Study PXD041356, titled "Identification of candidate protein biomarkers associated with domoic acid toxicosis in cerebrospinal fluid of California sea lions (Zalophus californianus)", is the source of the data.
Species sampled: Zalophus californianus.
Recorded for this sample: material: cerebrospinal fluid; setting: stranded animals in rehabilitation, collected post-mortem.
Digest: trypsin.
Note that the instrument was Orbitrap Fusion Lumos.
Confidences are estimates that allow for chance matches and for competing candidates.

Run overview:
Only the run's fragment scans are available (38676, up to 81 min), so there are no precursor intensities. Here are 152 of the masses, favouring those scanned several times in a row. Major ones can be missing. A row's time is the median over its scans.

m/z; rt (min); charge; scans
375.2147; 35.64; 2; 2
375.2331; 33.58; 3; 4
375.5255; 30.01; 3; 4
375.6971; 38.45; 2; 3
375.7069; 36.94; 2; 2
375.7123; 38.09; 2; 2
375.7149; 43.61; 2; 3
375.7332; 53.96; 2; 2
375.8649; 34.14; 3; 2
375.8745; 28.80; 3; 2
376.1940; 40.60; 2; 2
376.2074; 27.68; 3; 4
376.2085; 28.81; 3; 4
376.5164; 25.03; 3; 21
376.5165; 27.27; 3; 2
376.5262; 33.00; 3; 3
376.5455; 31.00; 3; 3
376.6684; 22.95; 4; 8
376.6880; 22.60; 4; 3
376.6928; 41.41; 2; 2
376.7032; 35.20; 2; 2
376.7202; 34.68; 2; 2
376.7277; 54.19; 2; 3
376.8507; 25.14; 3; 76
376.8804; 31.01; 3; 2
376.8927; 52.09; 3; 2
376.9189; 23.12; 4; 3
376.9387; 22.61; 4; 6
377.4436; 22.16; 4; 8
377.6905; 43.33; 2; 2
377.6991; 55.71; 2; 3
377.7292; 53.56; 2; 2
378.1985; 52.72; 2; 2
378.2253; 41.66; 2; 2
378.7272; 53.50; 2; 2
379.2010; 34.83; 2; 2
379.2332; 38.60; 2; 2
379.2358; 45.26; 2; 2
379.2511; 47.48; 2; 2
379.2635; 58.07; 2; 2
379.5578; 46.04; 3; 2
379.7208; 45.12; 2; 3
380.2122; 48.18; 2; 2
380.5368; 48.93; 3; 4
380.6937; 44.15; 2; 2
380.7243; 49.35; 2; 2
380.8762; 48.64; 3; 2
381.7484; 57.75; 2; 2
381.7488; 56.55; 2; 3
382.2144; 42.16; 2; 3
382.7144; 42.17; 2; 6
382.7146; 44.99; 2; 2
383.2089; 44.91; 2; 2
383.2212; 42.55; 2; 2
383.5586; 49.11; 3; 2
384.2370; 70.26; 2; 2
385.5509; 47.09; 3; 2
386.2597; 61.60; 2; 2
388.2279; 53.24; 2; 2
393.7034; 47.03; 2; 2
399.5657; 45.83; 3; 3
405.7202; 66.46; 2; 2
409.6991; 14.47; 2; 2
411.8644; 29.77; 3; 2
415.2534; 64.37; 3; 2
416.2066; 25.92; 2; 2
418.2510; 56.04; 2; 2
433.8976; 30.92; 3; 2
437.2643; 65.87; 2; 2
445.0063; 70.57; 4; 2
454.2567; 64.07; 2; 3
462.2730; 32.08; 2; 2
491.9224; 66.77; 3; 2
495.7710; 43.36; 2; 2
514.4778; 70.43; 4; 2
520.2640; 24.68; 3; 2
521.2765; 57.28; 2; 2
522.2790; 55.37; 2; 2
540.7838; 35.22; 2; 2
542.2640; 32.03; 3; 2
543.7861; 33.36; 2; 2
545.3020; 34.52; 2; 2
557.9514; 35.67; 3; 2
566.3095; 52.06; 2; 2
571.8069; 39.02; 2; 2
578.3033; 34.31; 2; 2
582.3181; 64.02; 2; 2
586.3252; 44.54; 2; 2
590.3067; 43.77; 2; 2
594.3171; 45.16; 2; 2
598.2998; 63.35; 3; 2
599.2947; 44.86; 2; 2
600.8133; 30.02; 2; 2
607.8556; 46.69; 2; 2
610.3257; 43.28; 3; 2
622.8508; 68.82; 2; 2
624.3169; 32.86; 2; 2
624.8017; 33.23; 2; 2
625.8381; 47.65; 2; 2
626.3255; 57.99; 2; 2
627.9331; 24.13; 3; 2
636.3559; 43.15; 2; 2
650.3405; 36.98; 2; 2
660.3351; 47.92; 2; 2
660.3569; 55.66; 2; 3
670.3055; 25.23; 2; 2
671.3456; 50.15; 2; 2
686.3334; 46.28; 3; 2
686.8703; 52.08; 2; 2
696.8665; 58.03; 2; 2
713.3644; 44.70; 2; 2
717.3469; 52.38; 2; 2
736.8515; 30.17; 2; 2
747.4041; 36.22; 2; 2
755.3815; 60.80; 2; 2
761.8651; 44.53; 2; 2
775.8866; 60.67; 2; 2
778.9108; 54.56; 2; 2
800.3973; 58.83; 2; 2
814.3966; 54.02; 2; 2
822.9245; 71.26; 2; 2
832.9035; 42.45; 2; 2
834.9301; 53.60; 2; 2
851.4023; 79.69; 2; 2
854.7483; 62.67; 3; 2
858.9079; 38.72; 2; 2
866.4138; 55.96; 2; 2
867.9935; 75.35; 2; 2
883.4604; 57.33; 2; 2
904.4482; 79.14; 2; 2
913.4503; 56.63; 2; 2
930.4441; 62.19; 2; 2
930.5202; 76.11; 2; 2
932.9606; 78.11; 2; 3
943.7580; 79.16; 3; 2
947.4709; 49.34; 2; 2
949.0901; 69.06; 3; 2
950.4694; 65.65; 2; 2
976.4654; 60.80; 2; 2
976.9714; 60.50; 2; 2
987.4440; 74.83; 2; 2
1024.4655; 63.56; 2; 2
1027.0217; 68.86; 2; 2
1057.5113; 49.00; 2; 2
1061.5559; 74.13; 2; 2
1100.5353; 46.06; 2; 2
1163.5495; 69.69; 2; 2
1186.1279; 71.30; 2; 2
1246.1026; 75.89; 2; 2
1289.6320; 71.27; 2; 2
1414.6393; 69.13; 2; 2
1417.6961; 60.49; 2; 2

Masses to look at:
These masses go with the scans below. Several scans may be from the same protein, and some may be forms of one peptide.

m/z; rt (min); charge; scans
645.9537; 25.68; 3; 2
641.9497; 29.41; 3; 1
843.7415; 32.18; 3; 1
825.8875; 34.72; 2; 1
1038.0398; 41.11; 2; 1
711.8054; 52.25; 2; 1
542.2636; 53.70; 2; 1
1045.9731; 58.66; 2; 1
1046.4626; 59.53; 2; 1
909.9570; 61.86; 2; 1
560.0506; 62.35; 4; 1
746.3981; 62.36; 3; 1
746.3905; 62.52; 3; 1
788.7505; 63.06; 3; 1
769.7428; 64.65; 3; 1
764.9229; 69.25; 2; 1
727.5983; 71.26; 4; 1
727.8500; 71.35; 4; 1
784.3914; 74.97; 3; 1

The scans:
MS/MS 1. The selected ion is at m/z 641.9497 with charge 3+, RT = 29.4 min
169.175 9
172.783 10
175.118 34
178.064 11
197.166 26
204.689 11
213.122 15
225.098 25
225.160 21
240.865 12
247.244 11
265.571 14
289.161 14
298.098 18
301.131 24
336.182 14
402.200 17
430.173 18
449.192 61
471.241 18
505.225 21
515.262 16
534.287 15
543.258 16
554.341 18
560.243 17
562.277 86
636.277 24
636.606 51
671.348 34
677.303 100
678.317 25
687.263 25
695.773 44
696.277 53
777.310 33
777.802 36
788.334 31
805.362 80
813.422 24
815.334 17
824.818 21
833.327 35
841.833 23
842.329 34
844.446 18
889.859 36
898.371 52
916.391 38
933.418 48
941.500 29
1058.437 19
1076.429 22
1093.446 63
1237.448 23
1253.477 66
Peak labels:
- 175.118: y(1)
- 225.098: y(3)++
- 225.160: b(2)-NH3
- 289.161: y(2)
- 298.098: internal HC[Carbamidomethyl]
- 301.131: internal YH
- 336.182: b(5)++
- 430.173: internal EYH
- 449.192: y(3)
- 534.287: b(4)
- 543.258: internal LEYH
- 560.243: b(8)++
- 562.277: y(4)
- 636.277: p-NH3+++
- 636.606: p-NH3+++ isotope
- 671.348: b(5)
- 677.303: y(5)
- 687.263: y(10)-NH3++
- 695.773: y(10)++
- 696.277: y(10)++ isotope
- 777.310: y(11)++
- 788.334: y(6)-NH3
- 805.362: y(6)
- 833.327: y(12)-NH3++
- 841.833: y(12)++
- 842.329: y(12)++ isotope
- 889.859: y(13)-NH3++
- 898.371: y(13)++
- 916.391: y(7)-NH3
- 933.418: y(7)
- 1076.429: y(8)-NH3
- 1093.446: y(8)
- 1253.477: y(9)
Proposed peptide: KLEYHC[Carbamidomethyl]C[Carbamidomethyl]QQDLC[Carbamidomethyl]NR
Confidence: 0.99
Source protein: MAC-inhibitory protein (CD59, A0A6P9F0A8)

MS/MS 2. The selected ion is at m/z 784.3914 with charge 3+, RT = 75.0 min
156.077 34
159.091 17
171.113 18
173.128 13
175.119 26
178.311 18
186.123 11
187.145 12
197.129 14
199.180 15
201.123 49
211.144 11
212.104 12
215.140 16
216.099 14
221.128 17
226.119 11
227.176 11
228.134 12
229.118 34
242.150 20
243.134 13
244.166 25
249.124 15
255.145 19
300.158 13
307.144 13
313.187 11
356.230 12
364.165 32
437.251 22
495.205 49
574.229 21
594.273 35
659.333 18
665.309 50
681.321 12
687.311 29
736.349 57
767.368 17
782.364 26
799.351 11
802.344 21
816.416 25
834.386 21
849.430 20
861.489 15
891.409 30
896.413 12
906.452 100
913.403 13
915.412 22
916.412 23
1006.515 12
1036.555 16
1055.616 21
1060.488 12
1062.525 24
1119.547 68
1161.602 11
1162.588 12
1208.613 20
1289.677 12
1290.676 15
Peak labels:
- 171.113: internal GL
- 201.123: a(2)
- 228.134: internal GLG
- 229.118: b(2)
- 242.150: internal GLA
- 307.144: y(2)
- 313.187: internal GLAA
- 364.165: y(3)
- 495.205: y(4)
- 574.229: internal PGSTC[Carbamidomethyl]A
- 594.273: y(5)
- 665.309: y(6)
- 736.349: y(7)
- 802.344: b(8)
- 849.430: y(8)
- 906.452: y(9)
- 915.412: b(9)
- 916.412: b(9) isotope
- 1062.525: y(11)
- 1119.547: y(12)
- 1289.677: y(14)
- 1290.676: y(14) isotope
Proposed peptide: VEPGSTC[Carbamidomethyl]AIFGLGGVGLAAVMGC[Carbamidomethyl]K
Confidence: 0.99
Source protein: S-(hydroxymethyl)glutathione dehydrogenase (ADH5, A0A6J2DN00)

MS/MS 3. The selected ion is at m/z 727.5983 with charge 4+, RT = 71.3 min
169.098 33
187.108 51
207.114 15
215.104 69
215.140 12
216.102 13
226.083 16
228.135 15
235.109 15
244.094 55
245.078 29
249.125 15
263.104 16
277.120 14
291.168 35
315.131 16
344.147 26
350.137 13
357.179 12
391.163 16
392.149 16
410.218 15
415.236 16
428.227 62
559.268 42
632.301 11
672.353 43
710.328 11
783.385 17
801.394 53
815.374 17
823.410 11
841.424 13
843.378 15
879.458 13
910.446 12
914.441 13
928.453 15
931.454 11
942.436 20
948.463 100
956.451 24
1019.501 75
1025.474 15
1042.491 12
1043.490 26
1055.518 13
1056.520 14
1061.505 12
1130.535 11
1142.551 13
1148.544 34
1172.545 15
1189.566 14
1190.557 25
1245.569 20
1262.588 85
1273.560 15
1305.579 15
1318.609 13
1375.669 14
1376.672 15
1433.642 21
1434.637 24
Peak labels:
- 187.108: a(2)
- 207.114: internal SF-CO
- 215.104: b(2)
- 228.135: internal NL
- 235.109: internal SF
- 244.094: internal DQ
- 245.078: internal DE
- 249.125: internal EF-CO
- 263.104: internal FD
- 277.120: internal EF
- 291.168: y(3)
- 315.131: internal NEA
- 344.147: b(3)
- 350.137: internal SFD
- 357.179: internal DQI
- 391.163: internal FDQ
- 392.149: internal DEF
- 410.218: y(4)-H2O
- 428.227: y(4)
- 559.268: y(5)
- 672.353: y(6)
- 783.385: y(7)-H2O
- 801.394: y(7)
- 914.441: a(8)
- 942.436: b(8)
- 948.463: y(8)
- 1019.501: y(9)
- 1055.518: b(9)
- 1056.520: b(9) isotope
- 1130.535: y(10)-H2O
- 1142.551: b(10)
- 1148.544: y(10)
- 1245.569: y(11)-NH3
- 1262.588: y(11)
- 1375.669: y(12)
- 1376.672: y(12) isotope
Proposed peptide: VDEFVTHNLSFDQINEAFELMHSGK
Confidence: 0.99
Source protein: S-(hydroxymethyl)glutathione dehydrogenase (ADH5, A0A6J2DN00)

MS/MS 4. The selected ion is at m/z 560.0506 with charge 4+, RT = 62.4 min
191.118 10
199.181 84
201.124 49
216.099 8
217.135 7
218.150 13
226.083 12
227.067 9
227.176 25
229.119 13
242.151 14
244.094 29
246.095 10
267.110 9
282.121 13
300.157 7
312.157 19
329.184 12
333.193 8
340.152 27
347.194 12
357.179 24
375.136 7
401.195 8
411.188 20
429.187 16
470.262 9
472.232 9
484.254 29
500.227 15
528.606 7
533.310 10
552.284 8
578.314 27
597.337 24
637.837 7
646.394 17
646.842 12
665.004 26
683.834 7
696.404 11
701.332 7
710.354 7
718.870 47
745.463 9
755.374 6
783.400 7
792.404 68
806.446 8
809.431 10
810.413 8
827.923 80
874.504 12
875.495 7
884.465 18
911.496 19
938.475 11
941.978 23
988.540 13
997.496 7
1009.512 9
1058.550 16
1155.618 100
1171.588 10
Peak labels:
- 199.181: a(2)
- 201.124: y(2)-NH3
- 216.099: internal SQ
- 218.150: y(2)
- 227.176: b(2)
- 229.119: internal DI
- 242.151: internal LQ
- 244.094: internal QD
- 267.110: internal HE
- 282.121: internal GSH
- 300.157: internal DIA
- 329.184: y(3)-H2O
- 347.194: y(3)
- 357.179: internal LQD
- 429.187: internal FGSH
- 470.262: b(4)
- 484.254: y(4)
- 528.606: y(14)+++
- 552.284: y(15)+++
- 578.314: y(10)++
- 597.337: y(5)
- 637.837: y(11)-H2O++
- 646.842: y(11)++
- 696.404: y(6)
- 710.354: y(13)-NH3++
- 718.870: y(13)++
- 783.400: y(14)-H2O++
- 792.404: y(14)++
- 806.446: y(7)-H2O
- 827.923: y(15)++
- 884.465: y(16)++
- 911.496: y(8)
- 941.978: y(17)++
- 997.496: y(18)-NH3++
- 1155.618: y(10)
Proposed peptide: ILQDIAFGSHPFSQVLHEAK
Confidence: 0.99
Source protein: NADH-ubiquinone oxidoreductase 75 kDa subunit, mitochondrial (NDUFS1, A0A6J2CQR8)
Probably co-isolated: MNEVISLWK/2 at m/z 560.30, with y(2) 333.193, b(3) 375.136, y(4) 533.310, y(5) 646.394, y(6) 745.463, y(7) 874.504

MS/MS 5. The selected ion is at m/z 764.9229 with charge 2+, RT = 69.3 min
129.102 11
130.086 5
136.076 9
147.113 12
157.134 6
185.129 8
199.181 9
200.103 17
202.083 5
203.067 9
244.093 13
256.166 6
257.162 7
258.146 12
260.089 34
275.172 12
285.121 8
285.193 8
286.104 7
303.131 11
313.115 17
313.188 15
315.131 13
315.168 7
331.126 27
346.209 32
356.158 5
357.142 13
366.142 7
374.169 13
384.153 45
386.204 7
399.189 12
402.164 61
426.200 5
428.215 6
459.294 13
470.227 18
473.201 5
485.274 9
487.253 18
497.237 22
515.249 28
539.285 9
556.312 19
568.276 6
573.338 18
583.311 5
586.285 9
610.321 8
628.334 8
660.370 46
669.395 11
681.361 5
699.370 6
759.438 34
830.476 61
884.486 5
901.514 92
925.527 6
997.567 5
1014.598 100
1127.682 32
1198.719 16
Peak labels:
- 129.102: y(1)-H2O
- 130.086: y(1)-NH3
- 147.113: y(1)
- 157.134: internal AI-CO
- 185.129: internal AI
- 200.103: internal AQ
- 202.083: internal SN
- 203.067: b(2)
- 244.093: internal DGA
- 256.166: internal AAI
- 257.162: y(2)-H2O
- 258.146: y(2)-NH3
- 260.089: b(3)
- 275.172: y(2)
- 303.131: a(4)
- 313.115: b(4)-H2O
- 313.188: internal IAQ
- 315.131: internal DGAA
- 315.168: internal SNI
- 331.126: b(4)
- 346.209: y(3)
- 374.169: a(5)
- 384.153: b(5)-H2O
- 386.204: internal SNIA
- 402.164: b(5)
- 459.294: y(4)
- 487.253: a(6)
- 497.237: b(6)-H2O
- 515.249: b(6)
- 556.312: y(5)-NH3
- 573.338: y(5)
- 610.321: b(7)-H2O
- 628.334: b(7)
- 660.370: y(6)
- 681.361: b(8)-H2O
- 699.370: b(8)
- 759.438: y(7)
- 830.476: y(8)
- 884.486: y(9)-NH3
- 901.514: y(9)
- 997.567: y(10)-NH3
- 1014.598: y(10)
- 1127.682: y(11)
- 1198.719: y(12)
Proposed peptide: SDGAAILAAVSNIAQK
Confidence: 0.99
Source protein: NADH-ubiquinone oxidoreductase 75 kDa subunit, mitochondrial (NDUFS1, A0A6J2CQR8)

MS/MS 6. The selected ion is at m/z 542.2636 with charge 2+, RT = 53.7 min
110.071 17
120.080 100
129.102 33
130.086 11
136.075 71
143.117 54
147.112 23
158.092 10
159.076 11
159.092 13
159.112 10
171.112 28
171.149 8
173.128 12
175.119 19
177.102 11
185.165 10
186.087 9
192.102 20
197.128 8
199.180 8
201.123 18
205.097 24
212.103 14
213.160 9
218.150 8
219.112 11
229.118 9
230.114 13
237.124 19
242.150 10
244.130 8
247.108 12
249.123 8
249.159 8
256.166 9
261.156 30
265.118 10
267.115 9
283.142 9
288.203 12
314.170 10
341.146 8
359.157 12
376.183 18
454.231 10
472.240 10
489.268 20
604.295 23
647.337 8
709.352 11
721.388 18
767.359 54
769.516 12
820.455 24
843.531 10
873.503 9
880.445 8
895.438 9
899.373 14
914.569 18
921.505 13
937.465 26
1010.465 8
Peak labels: -
Proposed peptide: unassigned
A peptide near this m/z would explain some peaks: FGIYDIDNK/2 at m/z 542.77, with y(1) 147.112, b(2) 205.097, y(2) 261.156, y(3) 376.183, y(4) 489.268, y(5) 604.295, b(6) 709.352, y(6) 767.359, y(7) 880.445, y(8) 937.465

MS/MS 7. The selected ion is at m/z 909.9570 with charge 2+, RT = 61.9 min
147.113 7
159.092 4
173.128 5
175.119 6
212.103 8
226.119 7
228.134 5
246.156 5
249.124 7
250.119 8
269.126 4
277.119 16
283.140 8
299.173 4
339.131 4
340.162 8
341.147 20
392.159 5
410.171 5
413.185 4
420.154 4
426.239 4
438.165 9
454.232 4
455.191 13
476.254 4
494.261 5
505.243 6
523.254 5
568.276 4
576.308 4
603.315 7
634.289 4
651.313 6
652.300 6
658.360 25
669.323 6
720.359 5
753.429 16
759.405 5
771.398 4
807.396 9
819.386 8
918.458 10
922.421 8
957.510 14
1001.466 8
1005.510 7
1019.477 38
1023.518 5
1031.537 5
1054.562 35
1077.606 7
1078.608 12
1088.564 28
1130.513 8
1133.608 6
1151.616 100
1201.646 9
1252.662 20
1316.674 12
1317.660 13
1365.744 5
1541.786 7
Peak labels:
- 175.119: y(1)
- 246.156: y(2)
- 250.119: a(2)
- 603.315: y(5)
- 771.398: y(14)++
- 819.386: y(7)
- 918.458: y(8)
- 1031.537: y(9)
- 1088.564: y(10)
- 1201.646: y(11)
- 1316.674: y(12)
- 1541.786: y(14)
Proposed peptide: NYPQDIGLVTDEVEAR
Confidence: 0.90
Source protein: Angiotensin-converting enzyme (LOC113939154, A0A6J2FKV8)

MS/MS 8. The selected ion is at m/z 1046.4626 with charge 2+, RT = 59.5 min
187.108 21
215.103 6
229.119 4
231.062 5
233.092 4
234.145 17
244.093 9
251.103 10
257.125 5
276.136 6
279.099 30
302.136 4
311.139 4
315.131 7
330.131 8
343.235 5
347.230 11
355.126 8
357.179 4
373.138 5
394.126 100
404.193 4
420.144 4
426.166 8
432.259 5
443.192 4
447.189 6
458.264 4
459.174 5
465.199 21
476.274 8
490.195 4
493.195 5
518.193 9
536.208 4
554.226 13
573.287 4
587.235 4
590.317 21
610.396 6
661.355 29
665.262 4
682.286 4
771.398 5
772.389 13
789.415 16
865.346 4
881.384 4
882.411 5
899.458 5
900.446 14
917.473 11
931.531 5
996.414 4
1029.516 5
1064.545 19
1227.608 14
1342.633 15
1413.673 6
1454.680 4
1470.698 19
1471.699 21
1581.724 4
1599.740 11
Peak labels:
- 187.108: internal DV-CO
- 215.103: internal DV
- 229.119: internal VE
- 231.062: internal DD
- 234.145: y(2)
- 244.093: internal NE
- 251.103: a(2)
- 257.125: internal QQ
- 276.136: internal FQ
- 279.099: b(2)
- 311.139: internal YF
- 315.131: internal ANE
- 330.131: internal DDV
- 347.230: y(3)
- 357.179: internal NEL
- 373.138: internal EGAN[Deamidated]
- 394.126: b(3)
- 404.193: internal FQQ
- 426.166: internal N[Deamidated]YF
- 443.192: internal QANE
- 458.264: y(4)-H2O
- 459.174: internal DDVE
- 465.199: a(4)
- 476.274: y(4)
- 493.195: b(4)
- 554.226: internal N[Deamidated]YFQ
- 573.287: y(5)-NH3
- 590.317: y(5)
- 661.355: y(6)
- 771.398: y(7)-H2O
- 772.389: y(7)-NH3
- 789.415: y(7)
- 899.458: y(8)-H2O
- 900.446: y(8)-NH3
- 917.473: y(8)
- 1064.545: y(9)
- 1227.608: y(10)
- 1342.633: y(11)
- 1413.673: y(12)
- 1470.698: y(13)
- 1471.699: y(13) isotope
- 1581.724: y(14)-H2O
- 1599.740: y(14)
Proposed peptide: YDDVEGAN[Deamidated]YFQQANELSK
Confidence: 0.99
Source protein: NADH-ubiquinone oxidoreductase 75 kDa subunit, mitochondrial (NDUFS1, A0A6J2CQR8)

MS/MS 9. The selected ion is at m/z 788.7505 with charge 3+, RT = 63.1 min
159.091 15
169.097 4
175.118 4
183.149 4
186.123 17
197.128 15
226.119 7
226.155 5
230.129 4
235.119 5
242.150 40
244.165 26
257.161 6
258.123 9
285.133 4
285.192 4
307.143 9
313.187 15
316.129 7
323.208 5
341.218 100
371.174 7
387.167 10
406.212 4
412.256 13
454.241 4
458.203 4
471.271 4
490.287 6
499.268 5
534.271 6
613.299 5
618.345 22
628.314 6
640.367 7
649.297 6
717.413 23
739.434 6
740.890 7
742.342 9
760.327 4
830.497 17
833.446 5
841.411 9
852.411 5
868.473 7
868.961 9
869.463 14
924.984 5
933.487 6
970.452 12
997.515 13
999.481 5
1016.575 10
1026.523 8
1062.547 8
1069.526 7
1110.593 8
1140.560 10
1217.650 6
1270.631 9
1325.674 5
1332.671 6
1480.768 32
Peak labels:
- 159.091: imm. W
- 169.097: internal AP
- 186.123: internal GK
- 226.155: y(2)-H2O
- 230.129: internal AW-CO
- 242.150: b(3)
- 244.165: y(2)
- 257.161: internal AGK
- 258.123: internal AW
- 285.192: a(4)
- 313.187: b(4)
- 316.129: internal WE
- 323.208: y(3)-H2O
- 341.218: y(3)
- 371.174: internal PLC[Carbamidomethyl]
- 387.167: internal AWE
- 412.256: y(4)
- 458.203: internal AWEA
- 471.271: a(5)
- 499.268: b(5)
- 613.299: internal PLC[Carbamidomethyl]IE
- 628.314: b(6)
- 640.367: y(6)
- 739.434: y(7)
- 740.890: y(13)++
- 742.342: internal PLC[Carbamidomethyl]IEE
- 833.446: y(15)++
- 868.473: y(8)
- 868.961: y(16)++
- 869.463: y(16)++ isotope
- 924.984: y(17)-NH3++
- 933.487: y(17)++
- 997.515: y(9)
- 1026.523: y(18)++
- 1110.593: y(10)
- 1270.631: y(11)
- 1480.768: y(13)
Proposed peptide: AAVAWEAGKPLC[Carbamidomethyl]IEEVEVAPPK
Confidence: 0.99
Source protein: S-(hydroxymethyl)glutathione dehydrogenase (ADH5, A0A6J2DN00)

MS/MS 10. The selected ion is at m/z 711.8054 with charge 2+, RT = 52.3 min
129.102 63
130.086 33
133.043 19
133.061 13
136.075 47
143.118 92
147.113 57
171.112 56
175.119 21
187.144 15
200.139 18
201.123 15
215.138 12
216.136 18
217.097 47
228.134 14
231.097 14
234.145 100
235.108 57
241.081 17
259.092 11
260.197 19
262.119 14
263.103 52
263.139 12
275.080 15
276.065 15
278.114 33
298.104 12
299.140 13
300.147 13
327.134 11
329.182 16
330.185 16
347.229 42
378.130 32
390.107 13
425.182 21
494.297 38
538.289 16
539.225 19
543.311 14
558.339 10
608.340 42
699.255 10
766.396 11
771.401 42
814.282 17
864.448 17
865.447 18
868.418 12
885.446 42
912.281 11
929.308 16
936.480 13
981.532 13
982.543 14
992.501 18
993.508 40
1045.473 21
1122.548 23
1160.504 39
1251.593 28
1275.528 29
Peak labels:
- 129.102: y(1)-H2O
- 130.086: y(1)-NH3
- 133.043: imm. C(cam)
- 136.075: imm. Y
- 147.113: y(1)
- 201.123: internal IS
- 216.136: y(2)-H2O
- 234.145: y(2)
- 235.108: a(2)
- 262.119: internal NF
- 263.103: b(2)
- 275.080: internal C[Carbamidomethyl]N
- 276.065: internal DC[Carbamidomethyl]
- 278.114: internal NY
- 347.229: y(3)
- 378.130: b(3)
- 390.107: internal DC[Carbamidomethyl]N
- 425.182: internal YNF
- 494.297: y(4)
- 539.225: internal NYNF
- 608.340: y(5)
- 771.401: y(6)
- 868.418: y(7)-NH3
- 885.446: y(7)
- 912.281: b(7)-NH3
- 929.308: b(7)
- 1045.473: y(8)
- 1160.504: y(9)
- 1275.528: y(10)
Proposed peptide: FDDC[Carbamidomethyl]NYNFISK
Confidence: 0.99
Source protein: MAC-inhibitory protein (CD59, A0A6P9F0A8)

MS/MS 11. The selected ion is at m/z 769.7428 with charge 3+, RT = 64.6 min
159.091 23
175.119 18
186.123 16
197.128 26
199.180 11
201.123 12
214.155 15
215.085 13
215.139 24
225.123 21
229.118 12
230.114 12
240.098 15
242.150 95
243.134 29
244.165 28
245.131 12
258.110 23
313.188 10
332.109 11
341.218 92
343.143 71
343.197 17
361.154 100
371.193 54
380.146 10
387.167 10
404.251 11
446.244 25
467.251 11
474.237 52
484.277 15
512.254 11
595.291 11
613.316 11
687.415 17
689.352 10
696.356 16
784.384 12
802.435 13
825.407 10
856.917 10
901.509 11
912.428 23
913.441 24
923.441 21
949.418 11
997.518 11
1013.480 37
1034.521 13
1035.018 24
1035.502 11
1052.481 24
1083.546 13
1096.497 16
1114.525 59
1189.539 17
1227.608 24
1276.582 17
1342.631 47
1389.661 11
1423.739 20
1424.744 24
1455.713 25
Relative to scan 9, the neutral mass is about 57.02 Da lighter. Recurring here: that scan's b(3), b(4), y(2), y(3) and y(9). Moved by the same mass: scan 9's y(13) to 1423.739.
Peak labels:
- 159.091: imm. W
- 214.155: a(3)
- 240.098: internal EAG-H2O
- 242.150: b(3)
- 244.165: y(2)
- 258.110: internal EAG
- 313.188: b(4)
- 341.218: y(3)
- 387.167: internal AWE
- 997.518: y(9)
- 1423.739: y(13)
- 1424.744: y(13) isotope
Proposed peptide: AAVAWEAGKPLCIEEVEVAPPK
Confidence: 0.60
Source protein: S-(hydroxymethyl)glutathione dehydrogenase (ADH5, A0A6J2DN00), if the peptide is right

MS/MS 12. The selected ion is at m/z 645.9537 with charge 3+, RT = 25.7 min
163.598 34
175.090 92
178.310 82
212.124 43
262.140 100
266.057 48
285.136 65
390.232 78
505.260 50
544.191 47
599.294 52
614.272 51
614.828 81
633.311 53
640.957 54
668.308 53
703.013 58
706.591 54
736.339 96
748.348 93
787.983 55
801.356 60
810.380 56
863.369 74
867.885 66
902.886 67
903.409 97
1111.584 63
Peak labels:
- 175.090: a(2)
- 262.140: y(2)
- 285.136: internal FH
- 390.232: y(3)
- 505.260: y(4)
- 633.311: y(5)
- 736.339: y(12)++
- 748.348: y(6)
- 801.356: y(13)-NH3++
- 863.369: y(7)
- 902.886: y(15)++
Proposed peptide: MADFHKEDVDDQDKDK
Confidence: 0.99
Source protein: Thyroid hormone receptor-associated protein 3 (THRAP3, A0A6P9F6X0)

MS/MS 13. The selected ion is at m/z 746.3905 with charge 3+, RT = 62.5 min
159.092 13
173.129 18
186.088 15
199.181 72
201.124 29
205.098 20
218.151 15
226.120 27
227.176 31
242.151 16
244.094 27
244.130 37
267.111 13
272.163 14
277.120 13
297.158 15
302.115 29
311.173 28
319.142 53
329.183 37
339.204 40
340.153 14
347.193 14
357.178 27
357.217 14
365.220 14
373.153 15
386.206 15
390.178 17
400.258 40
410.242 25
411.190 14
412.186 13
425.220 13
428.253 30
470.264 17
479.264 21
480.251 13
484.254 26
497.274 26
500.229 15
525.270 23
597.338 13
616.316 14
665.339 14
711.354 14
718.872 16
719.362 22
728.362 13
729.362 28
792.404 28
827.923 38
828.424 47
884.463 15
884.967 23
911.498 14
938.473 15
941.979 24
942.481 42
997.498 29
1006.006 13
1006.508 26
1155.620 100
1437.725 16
Same neutral mass as scan 4, in a different charge state and at about the same time. Recurring here: that scan's y(5), y(8), y(10), y(13)++, y(14)++, y(15)++, y(16)++ and y(17)++.
Peak labels:
- 199.181: a(2)
- 201.124: y(2)-NH3
- 218.151: y(2)
- 227.176: b(2)
- 329.183: y(3)-H2O
- 347.193: y(3)
- 357.178: internal LQD
- 428.253: internal SQVL
- 470.264: b(4)
- 479.264: internal VLHE
- 484.254: y(4)
- 597.338: y(5)
- 718.872: y(13)++
- 792.404: y(14)++
- 827.923: y(15)++
- 828.424: y(15)++ isotope
- 884.463: y(16)++
- 884.967: y(16)++ isotope
- 911.498: y(8)
- 941.979: y(17)++
- 942.481: y(17)++ isotope
- 997.498: y(18)-NH3++
- 1006.006: y(18)++
- 1006.508: y(18)++ isotope
- 1155.620: y(10)
Proposed peptide: ILQDIAFGSHPFSQVLHEAK
Confidence: 0.90
Source protein: NADH-ubiquinone oxidoreductase 75 kDa subunit, mitochondrial (NDUFS1, A0A6J2CQR8)

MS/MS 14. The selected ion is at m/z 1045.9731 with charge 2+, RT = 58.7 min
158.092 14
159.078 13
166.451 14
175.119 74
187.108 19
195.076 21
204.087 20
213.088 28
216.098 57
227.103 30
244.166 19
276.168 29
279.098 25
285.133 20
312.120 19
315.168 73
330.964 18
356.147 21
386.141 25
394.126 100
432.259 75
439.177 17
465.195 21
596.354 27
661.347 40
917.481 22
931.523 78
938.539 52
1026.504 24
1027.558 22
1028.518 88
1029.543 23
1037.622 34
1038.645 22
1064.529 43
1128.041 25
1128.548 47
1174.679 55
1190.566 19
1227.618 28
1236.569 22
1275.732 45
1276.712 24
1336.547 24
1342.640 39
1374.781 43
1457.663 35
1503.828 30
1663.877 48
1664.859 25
Compared with scan 8, the neutral mass is about 0.98 Da lighter. Shared peaks include scan 8's b(2), b(3), y(6), y(8), y(9) and y(10).
Peak labels:
- 279.098: b(2)
- 394.126: b(3)
- 661.347: y(6)
- 917.481: y(8)
- 1064.529: y(9)
- 1227.618: y(10)
Proposed peptide: YDDVEGANYFQQANELSK
Confidence: 0.90
Source protein: NADH-ubiquinone oxidoreductase 75 kDa subunit, mitochondrial (NDUFS1, A0A6J2CQR8)
Probably co-isolated: SQVIC[Carbamidomethyl]EVTHVTLQGGPPLR/2 at m/z 1046.06, with y(1) 175.119, b(2) 216.098, b(3) 315.168, y(6) 596.354, y(9) 938.539, y(11) 1174.679, y(13) 1374.781, y(14) 1503.828

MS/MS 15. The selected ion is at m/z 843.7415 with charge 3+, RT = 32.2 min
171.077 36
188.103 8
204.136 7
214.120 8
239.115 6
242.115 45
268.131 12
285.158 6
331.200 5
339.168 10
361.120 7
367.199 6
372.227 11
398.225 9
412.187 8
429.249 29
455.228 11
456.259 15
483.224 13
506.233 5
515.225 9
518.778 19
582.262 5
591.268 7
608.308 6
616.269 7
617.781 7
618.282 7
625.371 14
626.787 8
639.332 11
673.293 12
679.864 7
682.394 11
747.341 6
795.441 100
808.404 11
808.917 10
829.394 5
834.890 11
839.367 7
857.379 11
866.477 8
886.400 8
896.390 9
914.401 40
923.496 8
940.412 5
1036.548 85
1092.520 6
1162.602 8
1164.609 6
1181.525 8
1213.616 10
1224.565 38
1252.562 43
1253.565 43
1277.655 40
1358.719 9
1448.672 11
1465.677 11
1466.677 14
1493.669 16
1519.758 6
Peak labels:
- 171.077: internal P[Oxidation]G
- 204.136: y(2)
- 242.115: internal GPS
- 268.131: internal GPP[Oxidation]
- 339.168: internal PSGP
- 367.199: internal P[Oxidation]GPV
- 372.227: y(4)
- 398.225: y(9)++
- 412.187: internal P[Oxidation]GAP[Oxidation]G
- 429.249: y(5)
- 483.224: internal P[Oxidation]GAP[Oxidation]GA
- 506.233: b(11)++
- 515.225: b(5)
- 518.778: y(12)++
- 582.262: b(13)-H2O++
- 591.268: b(13)++
- 616.269: b(6)
- 617.781: b(14)-H2O++
- 618.282: b(14)-H2O++ isotope
- 625.371: y(7)
- 626.787: b(14)++
- 639.332: y(15)++
- 673.293: b(7)
- 682.394: y(8)
- 747.341: b(17)++
- 795.441: y(9)
- 839.367: b(9)-H2O
- 857.379: b(9)
- 866.477: y(10)
- 896.390: b(10)-H2O
- 914.401: b(10)
- 923.496: y(11)
- 1036.548: y(12)
- 1092.520: y(26)-NH3++
- 1164.609: y(14)
- 1181.525: b(13)
- 1224.565: a(14)
- 1252.562: b(14)
- 1253.565: b(14) isotope
- 1277.655: y(15)
- 1465.677: a(17)
- 1466.677: a(17) isotope
- 1493.669: b(17)
Proposed peptide: GDRGETGPSGPP[Oxidation]GAP[Oxidation]GAP[Oxidation]GAP[Oxidation]GPVGPAGK
Confidence: 0.70
Source protein: LOW QUALITY PROTEIN: collagen alpha-1(I) chain (COL1A1, A0A6J2AUW8), if the peptide is right

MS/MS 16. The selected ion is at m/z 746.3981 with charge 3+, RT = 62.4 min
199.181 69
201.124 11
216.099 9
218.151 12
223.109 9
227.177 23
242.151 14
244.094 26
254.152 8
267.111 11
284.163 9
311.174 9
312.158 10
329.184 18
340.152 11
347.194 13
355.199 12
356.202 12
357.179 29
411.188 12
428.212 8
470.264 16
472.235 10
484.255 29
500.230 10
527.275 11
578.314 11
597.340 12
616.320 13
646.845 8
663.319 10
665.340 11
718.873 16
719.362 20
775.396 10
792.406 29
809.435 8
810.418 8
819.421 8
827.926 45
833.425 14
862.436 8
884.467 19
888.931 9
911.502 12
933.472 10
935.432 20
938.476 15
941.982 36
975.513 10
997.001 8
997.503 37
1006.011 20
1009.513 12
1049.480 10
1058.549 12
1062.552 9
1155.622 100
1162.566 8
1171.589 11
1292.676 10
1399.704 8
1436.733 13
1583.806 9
Same neutral mass as scan 4, at another charge and at about the same time. Recurring here: that scan's y(10), y(10)++, y(11)++, y(13)++, y(14)++, y(15)++, y(16)++ and y(17)++.
Peak labels:
- 199.181: a(2)
- 201.124: y(2)-NH3
- 216.099: internal SQ
- 218.151: y(2)
- 227.177: b(2)
- 242.151: internal LQ
- 244.094: internal QD
- 267.111: internal HE
- 329.184: y(3)-H2O
- 347.194: y(3)
- 357.179: internal LQD
- 470.264: b(4)
- 484.255: y(4)
- 578.314: y(10)++
- 597.340: y(5)
- 646.845: y(11)++
- 718.873: y(13)++
- 792.406: y(14)++
- 827.926: y(15)++
- 884.467: y(16)++
- 911.502: y(8)
- 933.472: y(17)-NH3++
- 941.982: y(17)++
- 997.001: y(18)-H2O++
- 997.503: y(18)-NH3++
- 1006.011: y(18)++
- 1062.552: y(19)++
- 1155.622: y(10)
- 1292.676: y(11)
- 1436.733: y(13)
- 1583.806: y(14)
Proposed peptide: ILQDIAFGSHPFSQVLHEAK
Confidence: 0.99
Source protein: NADH-ubiquinone oxidoreductase 75 kDa subunit, mitochondrial (NDUFS1, A0A6J2CQR8)

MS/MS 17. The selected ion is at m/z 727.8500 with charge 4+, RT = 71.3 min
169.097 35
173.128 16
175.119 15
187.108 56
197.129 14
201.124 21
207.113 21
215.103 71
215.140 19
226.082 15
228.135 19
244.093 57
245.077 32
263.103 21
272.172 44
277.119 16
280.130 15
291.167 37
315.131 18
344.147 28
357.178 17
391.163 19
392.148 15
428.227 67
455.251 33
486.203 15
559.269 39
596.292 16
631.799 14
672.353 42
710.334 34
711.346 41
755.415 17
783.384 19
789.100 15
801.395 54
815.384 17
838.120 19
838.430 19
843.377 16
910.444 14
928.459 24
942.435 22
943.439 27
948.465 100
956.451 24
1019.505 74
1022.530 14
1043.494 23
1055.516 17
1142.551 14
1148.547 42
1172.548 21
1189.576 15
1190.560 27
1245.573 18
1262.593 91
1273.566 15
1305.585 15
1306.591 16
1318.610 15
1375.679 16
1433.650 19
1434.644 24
Peak labels:
- 173.128: internal VT-CO
- 187.108: a(2)
- 201.124: internal VT
- 215.103: b(2)
- 228.135: internal NL
- 244.093: internal DQ
- 245.077: internal DE
- 263.103: internal FD
- 277.119: internal EF
- 291.167: y(3)
- 315.131: internal NEA
- 344.147: b(3)
- 357.178: internal DQI
- 391.163: internal FDQ
- 392.148: internal DEF
- 428.227: y(4)
- 559.269: y(5)
- 631.799: y(11)++
- 672.353: y(6)
- 783.384: y(7)-H2O
- 801.395: y(7)
- 942.435: b(8)
- 943.439: b(8) isotope
- 948.465: y(8)
- 1019.505: y(9)
- 1055.516: b(9)
- 1142.551: b(10)
- 1148.547: y(10)
- 1245.573: y(11)-NH3
- 1262.593: y(11)
- 1375.679: y(12)
Proposed peptide: VDEFVTHNLSFDQINEAFELMHSGK isolated at M+1
Confidence: 0.99
Source protein: S-(hydroxymethyl)glutathione dehydrogenase (ADH5, A0A6J2DN00)

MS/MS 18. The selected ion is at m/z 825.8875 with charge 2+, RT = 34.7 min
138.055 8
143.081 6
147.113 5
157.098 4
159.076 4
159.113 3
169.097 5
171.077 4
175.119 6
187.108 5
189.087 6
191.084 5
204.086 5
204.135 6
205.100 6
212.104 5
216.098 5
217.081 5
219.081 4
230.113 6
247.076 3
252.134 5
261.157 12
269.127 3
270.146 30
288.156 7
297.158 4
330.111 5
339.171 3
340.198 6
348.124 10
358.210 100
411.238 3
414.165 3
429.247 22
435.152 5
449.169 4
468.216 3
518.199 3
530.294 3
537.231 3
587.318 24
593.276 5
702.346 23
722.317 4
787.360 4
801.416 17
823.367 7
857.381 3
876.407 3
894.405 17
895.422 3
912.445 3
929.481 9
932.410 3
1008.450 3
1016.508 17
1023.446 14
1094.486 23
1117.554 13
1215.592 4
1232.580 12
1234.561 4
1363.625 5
Peak labels:
- 147.113: y(1)
- 159.076: internal GT
- 159.113: a(2)
- 169.097: b(2)-H2O
- 171.077: internal ST-H2O
- 187.108: b(2)
- 189.087: internal ST
- 204.135: y(2)
- 212.104: internal PGG
- 216.098: internal SQ
- 217.081: internal DT
- 219.081: internal MD-CO
- 230.113: internal GTA
- 247.076: internal MD
- 261.157: y(3)
- 270.146: b(3)-H2O
- 288.156: b(3)
- 330.111: internal TMD-H2O
- 340.198: y(4)-H2O
- 348.124: internal TMD
- 358.210: y(4)
- 429.247: y(5)
- 449.169: internal TMDT
- 530.294: y(6)
- 587.318: y(7)
- 702.346: y(8)
- 801.416: y(9)
- 912.445: y(10)-NH3
- 929.481: y(10)
- 932.410: b(9)-NH3
- 1016.508: y(11)
- 1117.554: y(12)
- 1232.580: y(13)
- 1363.625: y(14)
Proposed peptide: VSTMDTSQVDGTAPGGK
Confidence: 0.99
Source protein: Protein 4.1 (EPB41L1, A0A6J2FHI1)

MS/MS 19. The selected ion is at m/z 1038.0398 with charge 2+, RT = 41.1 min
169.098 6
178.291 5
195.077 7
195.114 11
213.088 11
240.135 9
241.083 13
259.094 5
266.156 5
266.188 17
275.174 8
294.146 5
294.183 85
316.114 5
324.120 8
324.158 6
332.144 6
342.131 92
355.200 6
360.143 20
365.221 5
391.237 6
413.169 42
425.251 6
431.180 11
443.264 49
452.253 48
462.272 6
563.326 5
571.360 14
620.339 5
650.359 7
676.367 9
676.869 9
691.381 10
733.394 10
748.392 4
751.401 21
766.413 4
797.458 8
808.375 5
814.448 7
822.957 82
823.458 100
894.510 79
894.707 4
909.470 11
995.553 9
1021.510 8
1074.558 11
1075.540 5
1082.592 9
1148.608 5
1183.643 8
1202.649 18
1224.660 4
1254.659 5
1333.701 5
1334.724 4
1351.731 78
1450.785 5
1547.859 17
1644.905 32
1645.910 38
Peak labels:
- 169.098: internal AP
- 195.114: internal PP
- 240.135: internal PAA
- 241.083: b(2)-H2O
- 259.094: b(2)
- 275.174: y(3)
- 294.183: internal PPV
- 324.158: internal PPE
- 332.144: a(3)
- 342.131: b(3)-H2O
- 355.200: internal PEK
- 360.143: b(3)
- 365.221: internal APPV
- 391.237: internal PPVP
- 413.169: b(4)-H2O
- 431.180: b(4)
- 443.264: y(5)
- 452.253: internal PPEK
- 462.272: internal PPVPA
- 563.326: internal PPVPAT
- 571.360: y(6)
- 676.367: y(14)++
- 676.869: y(14)++ isotope
- 797.458: y(8)
- 814.448: y(17)-NH3++
- 822.957: y(17)++
- 823.458: y(17)++ isotope
- 894.510: y(9)
- 995.553: y(10)
- 1082.592: y(11)
- 1183.643: y(12)
- 1351.731: y(14)
- 1547.859: y(16)
- 1644.905: y(17)
- 1645.910: y(17) isotope
Proposed peptide: [Acetyl]-SETAPPVPATSTPPEKPAAGK
Confidence: 0.99
Source protein: Histone H1.1 (H1-1, A0A6J2DNP0)

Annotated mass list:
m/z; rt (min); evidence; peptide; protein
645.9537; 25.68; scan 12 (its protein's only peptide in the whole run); MADFHKEDVDDQDKDK; THRAP3 (rests on one peptide)
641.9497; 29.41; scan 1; KLEYHC[Carbamidomethyl]C[Carbamidomethyl]QQDLC[Carbamidomethyl]NR; CD59
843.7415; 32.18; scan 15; GDRGETGPSGPP[Oxidation]GAP[Oxidation]GAP[Oxidation]GAP[Oxidation]GPVGPAGK (uncertain); COL1A1, if the peptide is right
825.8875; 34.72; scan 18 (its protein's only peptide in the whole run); VSTMDTSQVDGTAPGGK; EPB41L1 (rests on one peptide)
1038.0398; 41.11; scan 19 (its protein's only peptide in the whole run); [Acetyl]-SETAPPVPATSTPPEKPAAGK; H1-1 (rests on one peptide)
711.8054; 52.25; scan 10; FDDC[Carbamidomethyl]NYNFISK; CD59
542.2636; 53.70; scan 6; unassigned; -
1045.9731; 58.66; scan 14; YDDVEGANYFQQANELSK; NDUFS1
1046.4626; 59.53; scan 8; YDDVEGAN[Deamidated]YFQQANELSK; NDUFS1
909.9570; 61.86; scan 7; NYPQDIGLVTDEVEAR; Angiotensin-converting enzyme (A0A6J2FKV8)
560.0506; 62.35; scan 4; ILQDIAFGSHPFSQVLHEAK; NDUFS1
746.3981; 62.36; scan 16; ILQDIAFGSHPFSQVLHEAK; NDUFS1
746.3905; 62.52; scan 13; ILQDIAFGSHPFSQVLHEAK; NDUFS1
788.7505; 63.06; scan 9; AAVAWEAGKPLC[Carbamidomethyl]IEEVEVAPPK; ADH5
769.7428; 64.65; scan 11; AAVAWEAGKPLCIEEVEVAPPK (uncertain); ADH5, if the peptide is right
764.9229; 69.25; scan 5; SDGAAILAAVSNIAQK; NDUFS1
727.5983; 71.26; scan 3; VDEFVTHNLSFDQINEAFELMHSGK; ADH5
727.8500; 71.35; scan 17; VDEFVTHNLSFDQINEAFELMHSGK isolated at M+1; ADH5
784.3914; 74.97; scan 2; VEPGSTC[Carbamidomethyl]AIFGLGGVGLAAVMGC[Carbamidomethyl]K; ADH5

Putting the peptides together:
- Scans 1 and 10: 2 peptides of MAC-inhibitory protein (CD59, A0A6P9F0A8). These scans cover residues 65-75 and 81-94 of its 120 residues.
- Scans 2, 3, 9 and 17: 3 peptides of S-(hydroxymethyl)glutathione dehydrogenase (ADH5, A0A6J2DN00). These scans cover residues 30-51, 209-232 and 362-386 of its 394 residues. Scan 11 may belong here too.
- Scans 4, 5, 8, 13, 14 and 16: 3 peptides of NADH-ubiquinone oxidoreductase 75 kDa subunit, mitochondrial (NDUFS1, A0A6J2CQR8). These scans cover residues 451-470, 484-499 and 656-673 of its 727 residues.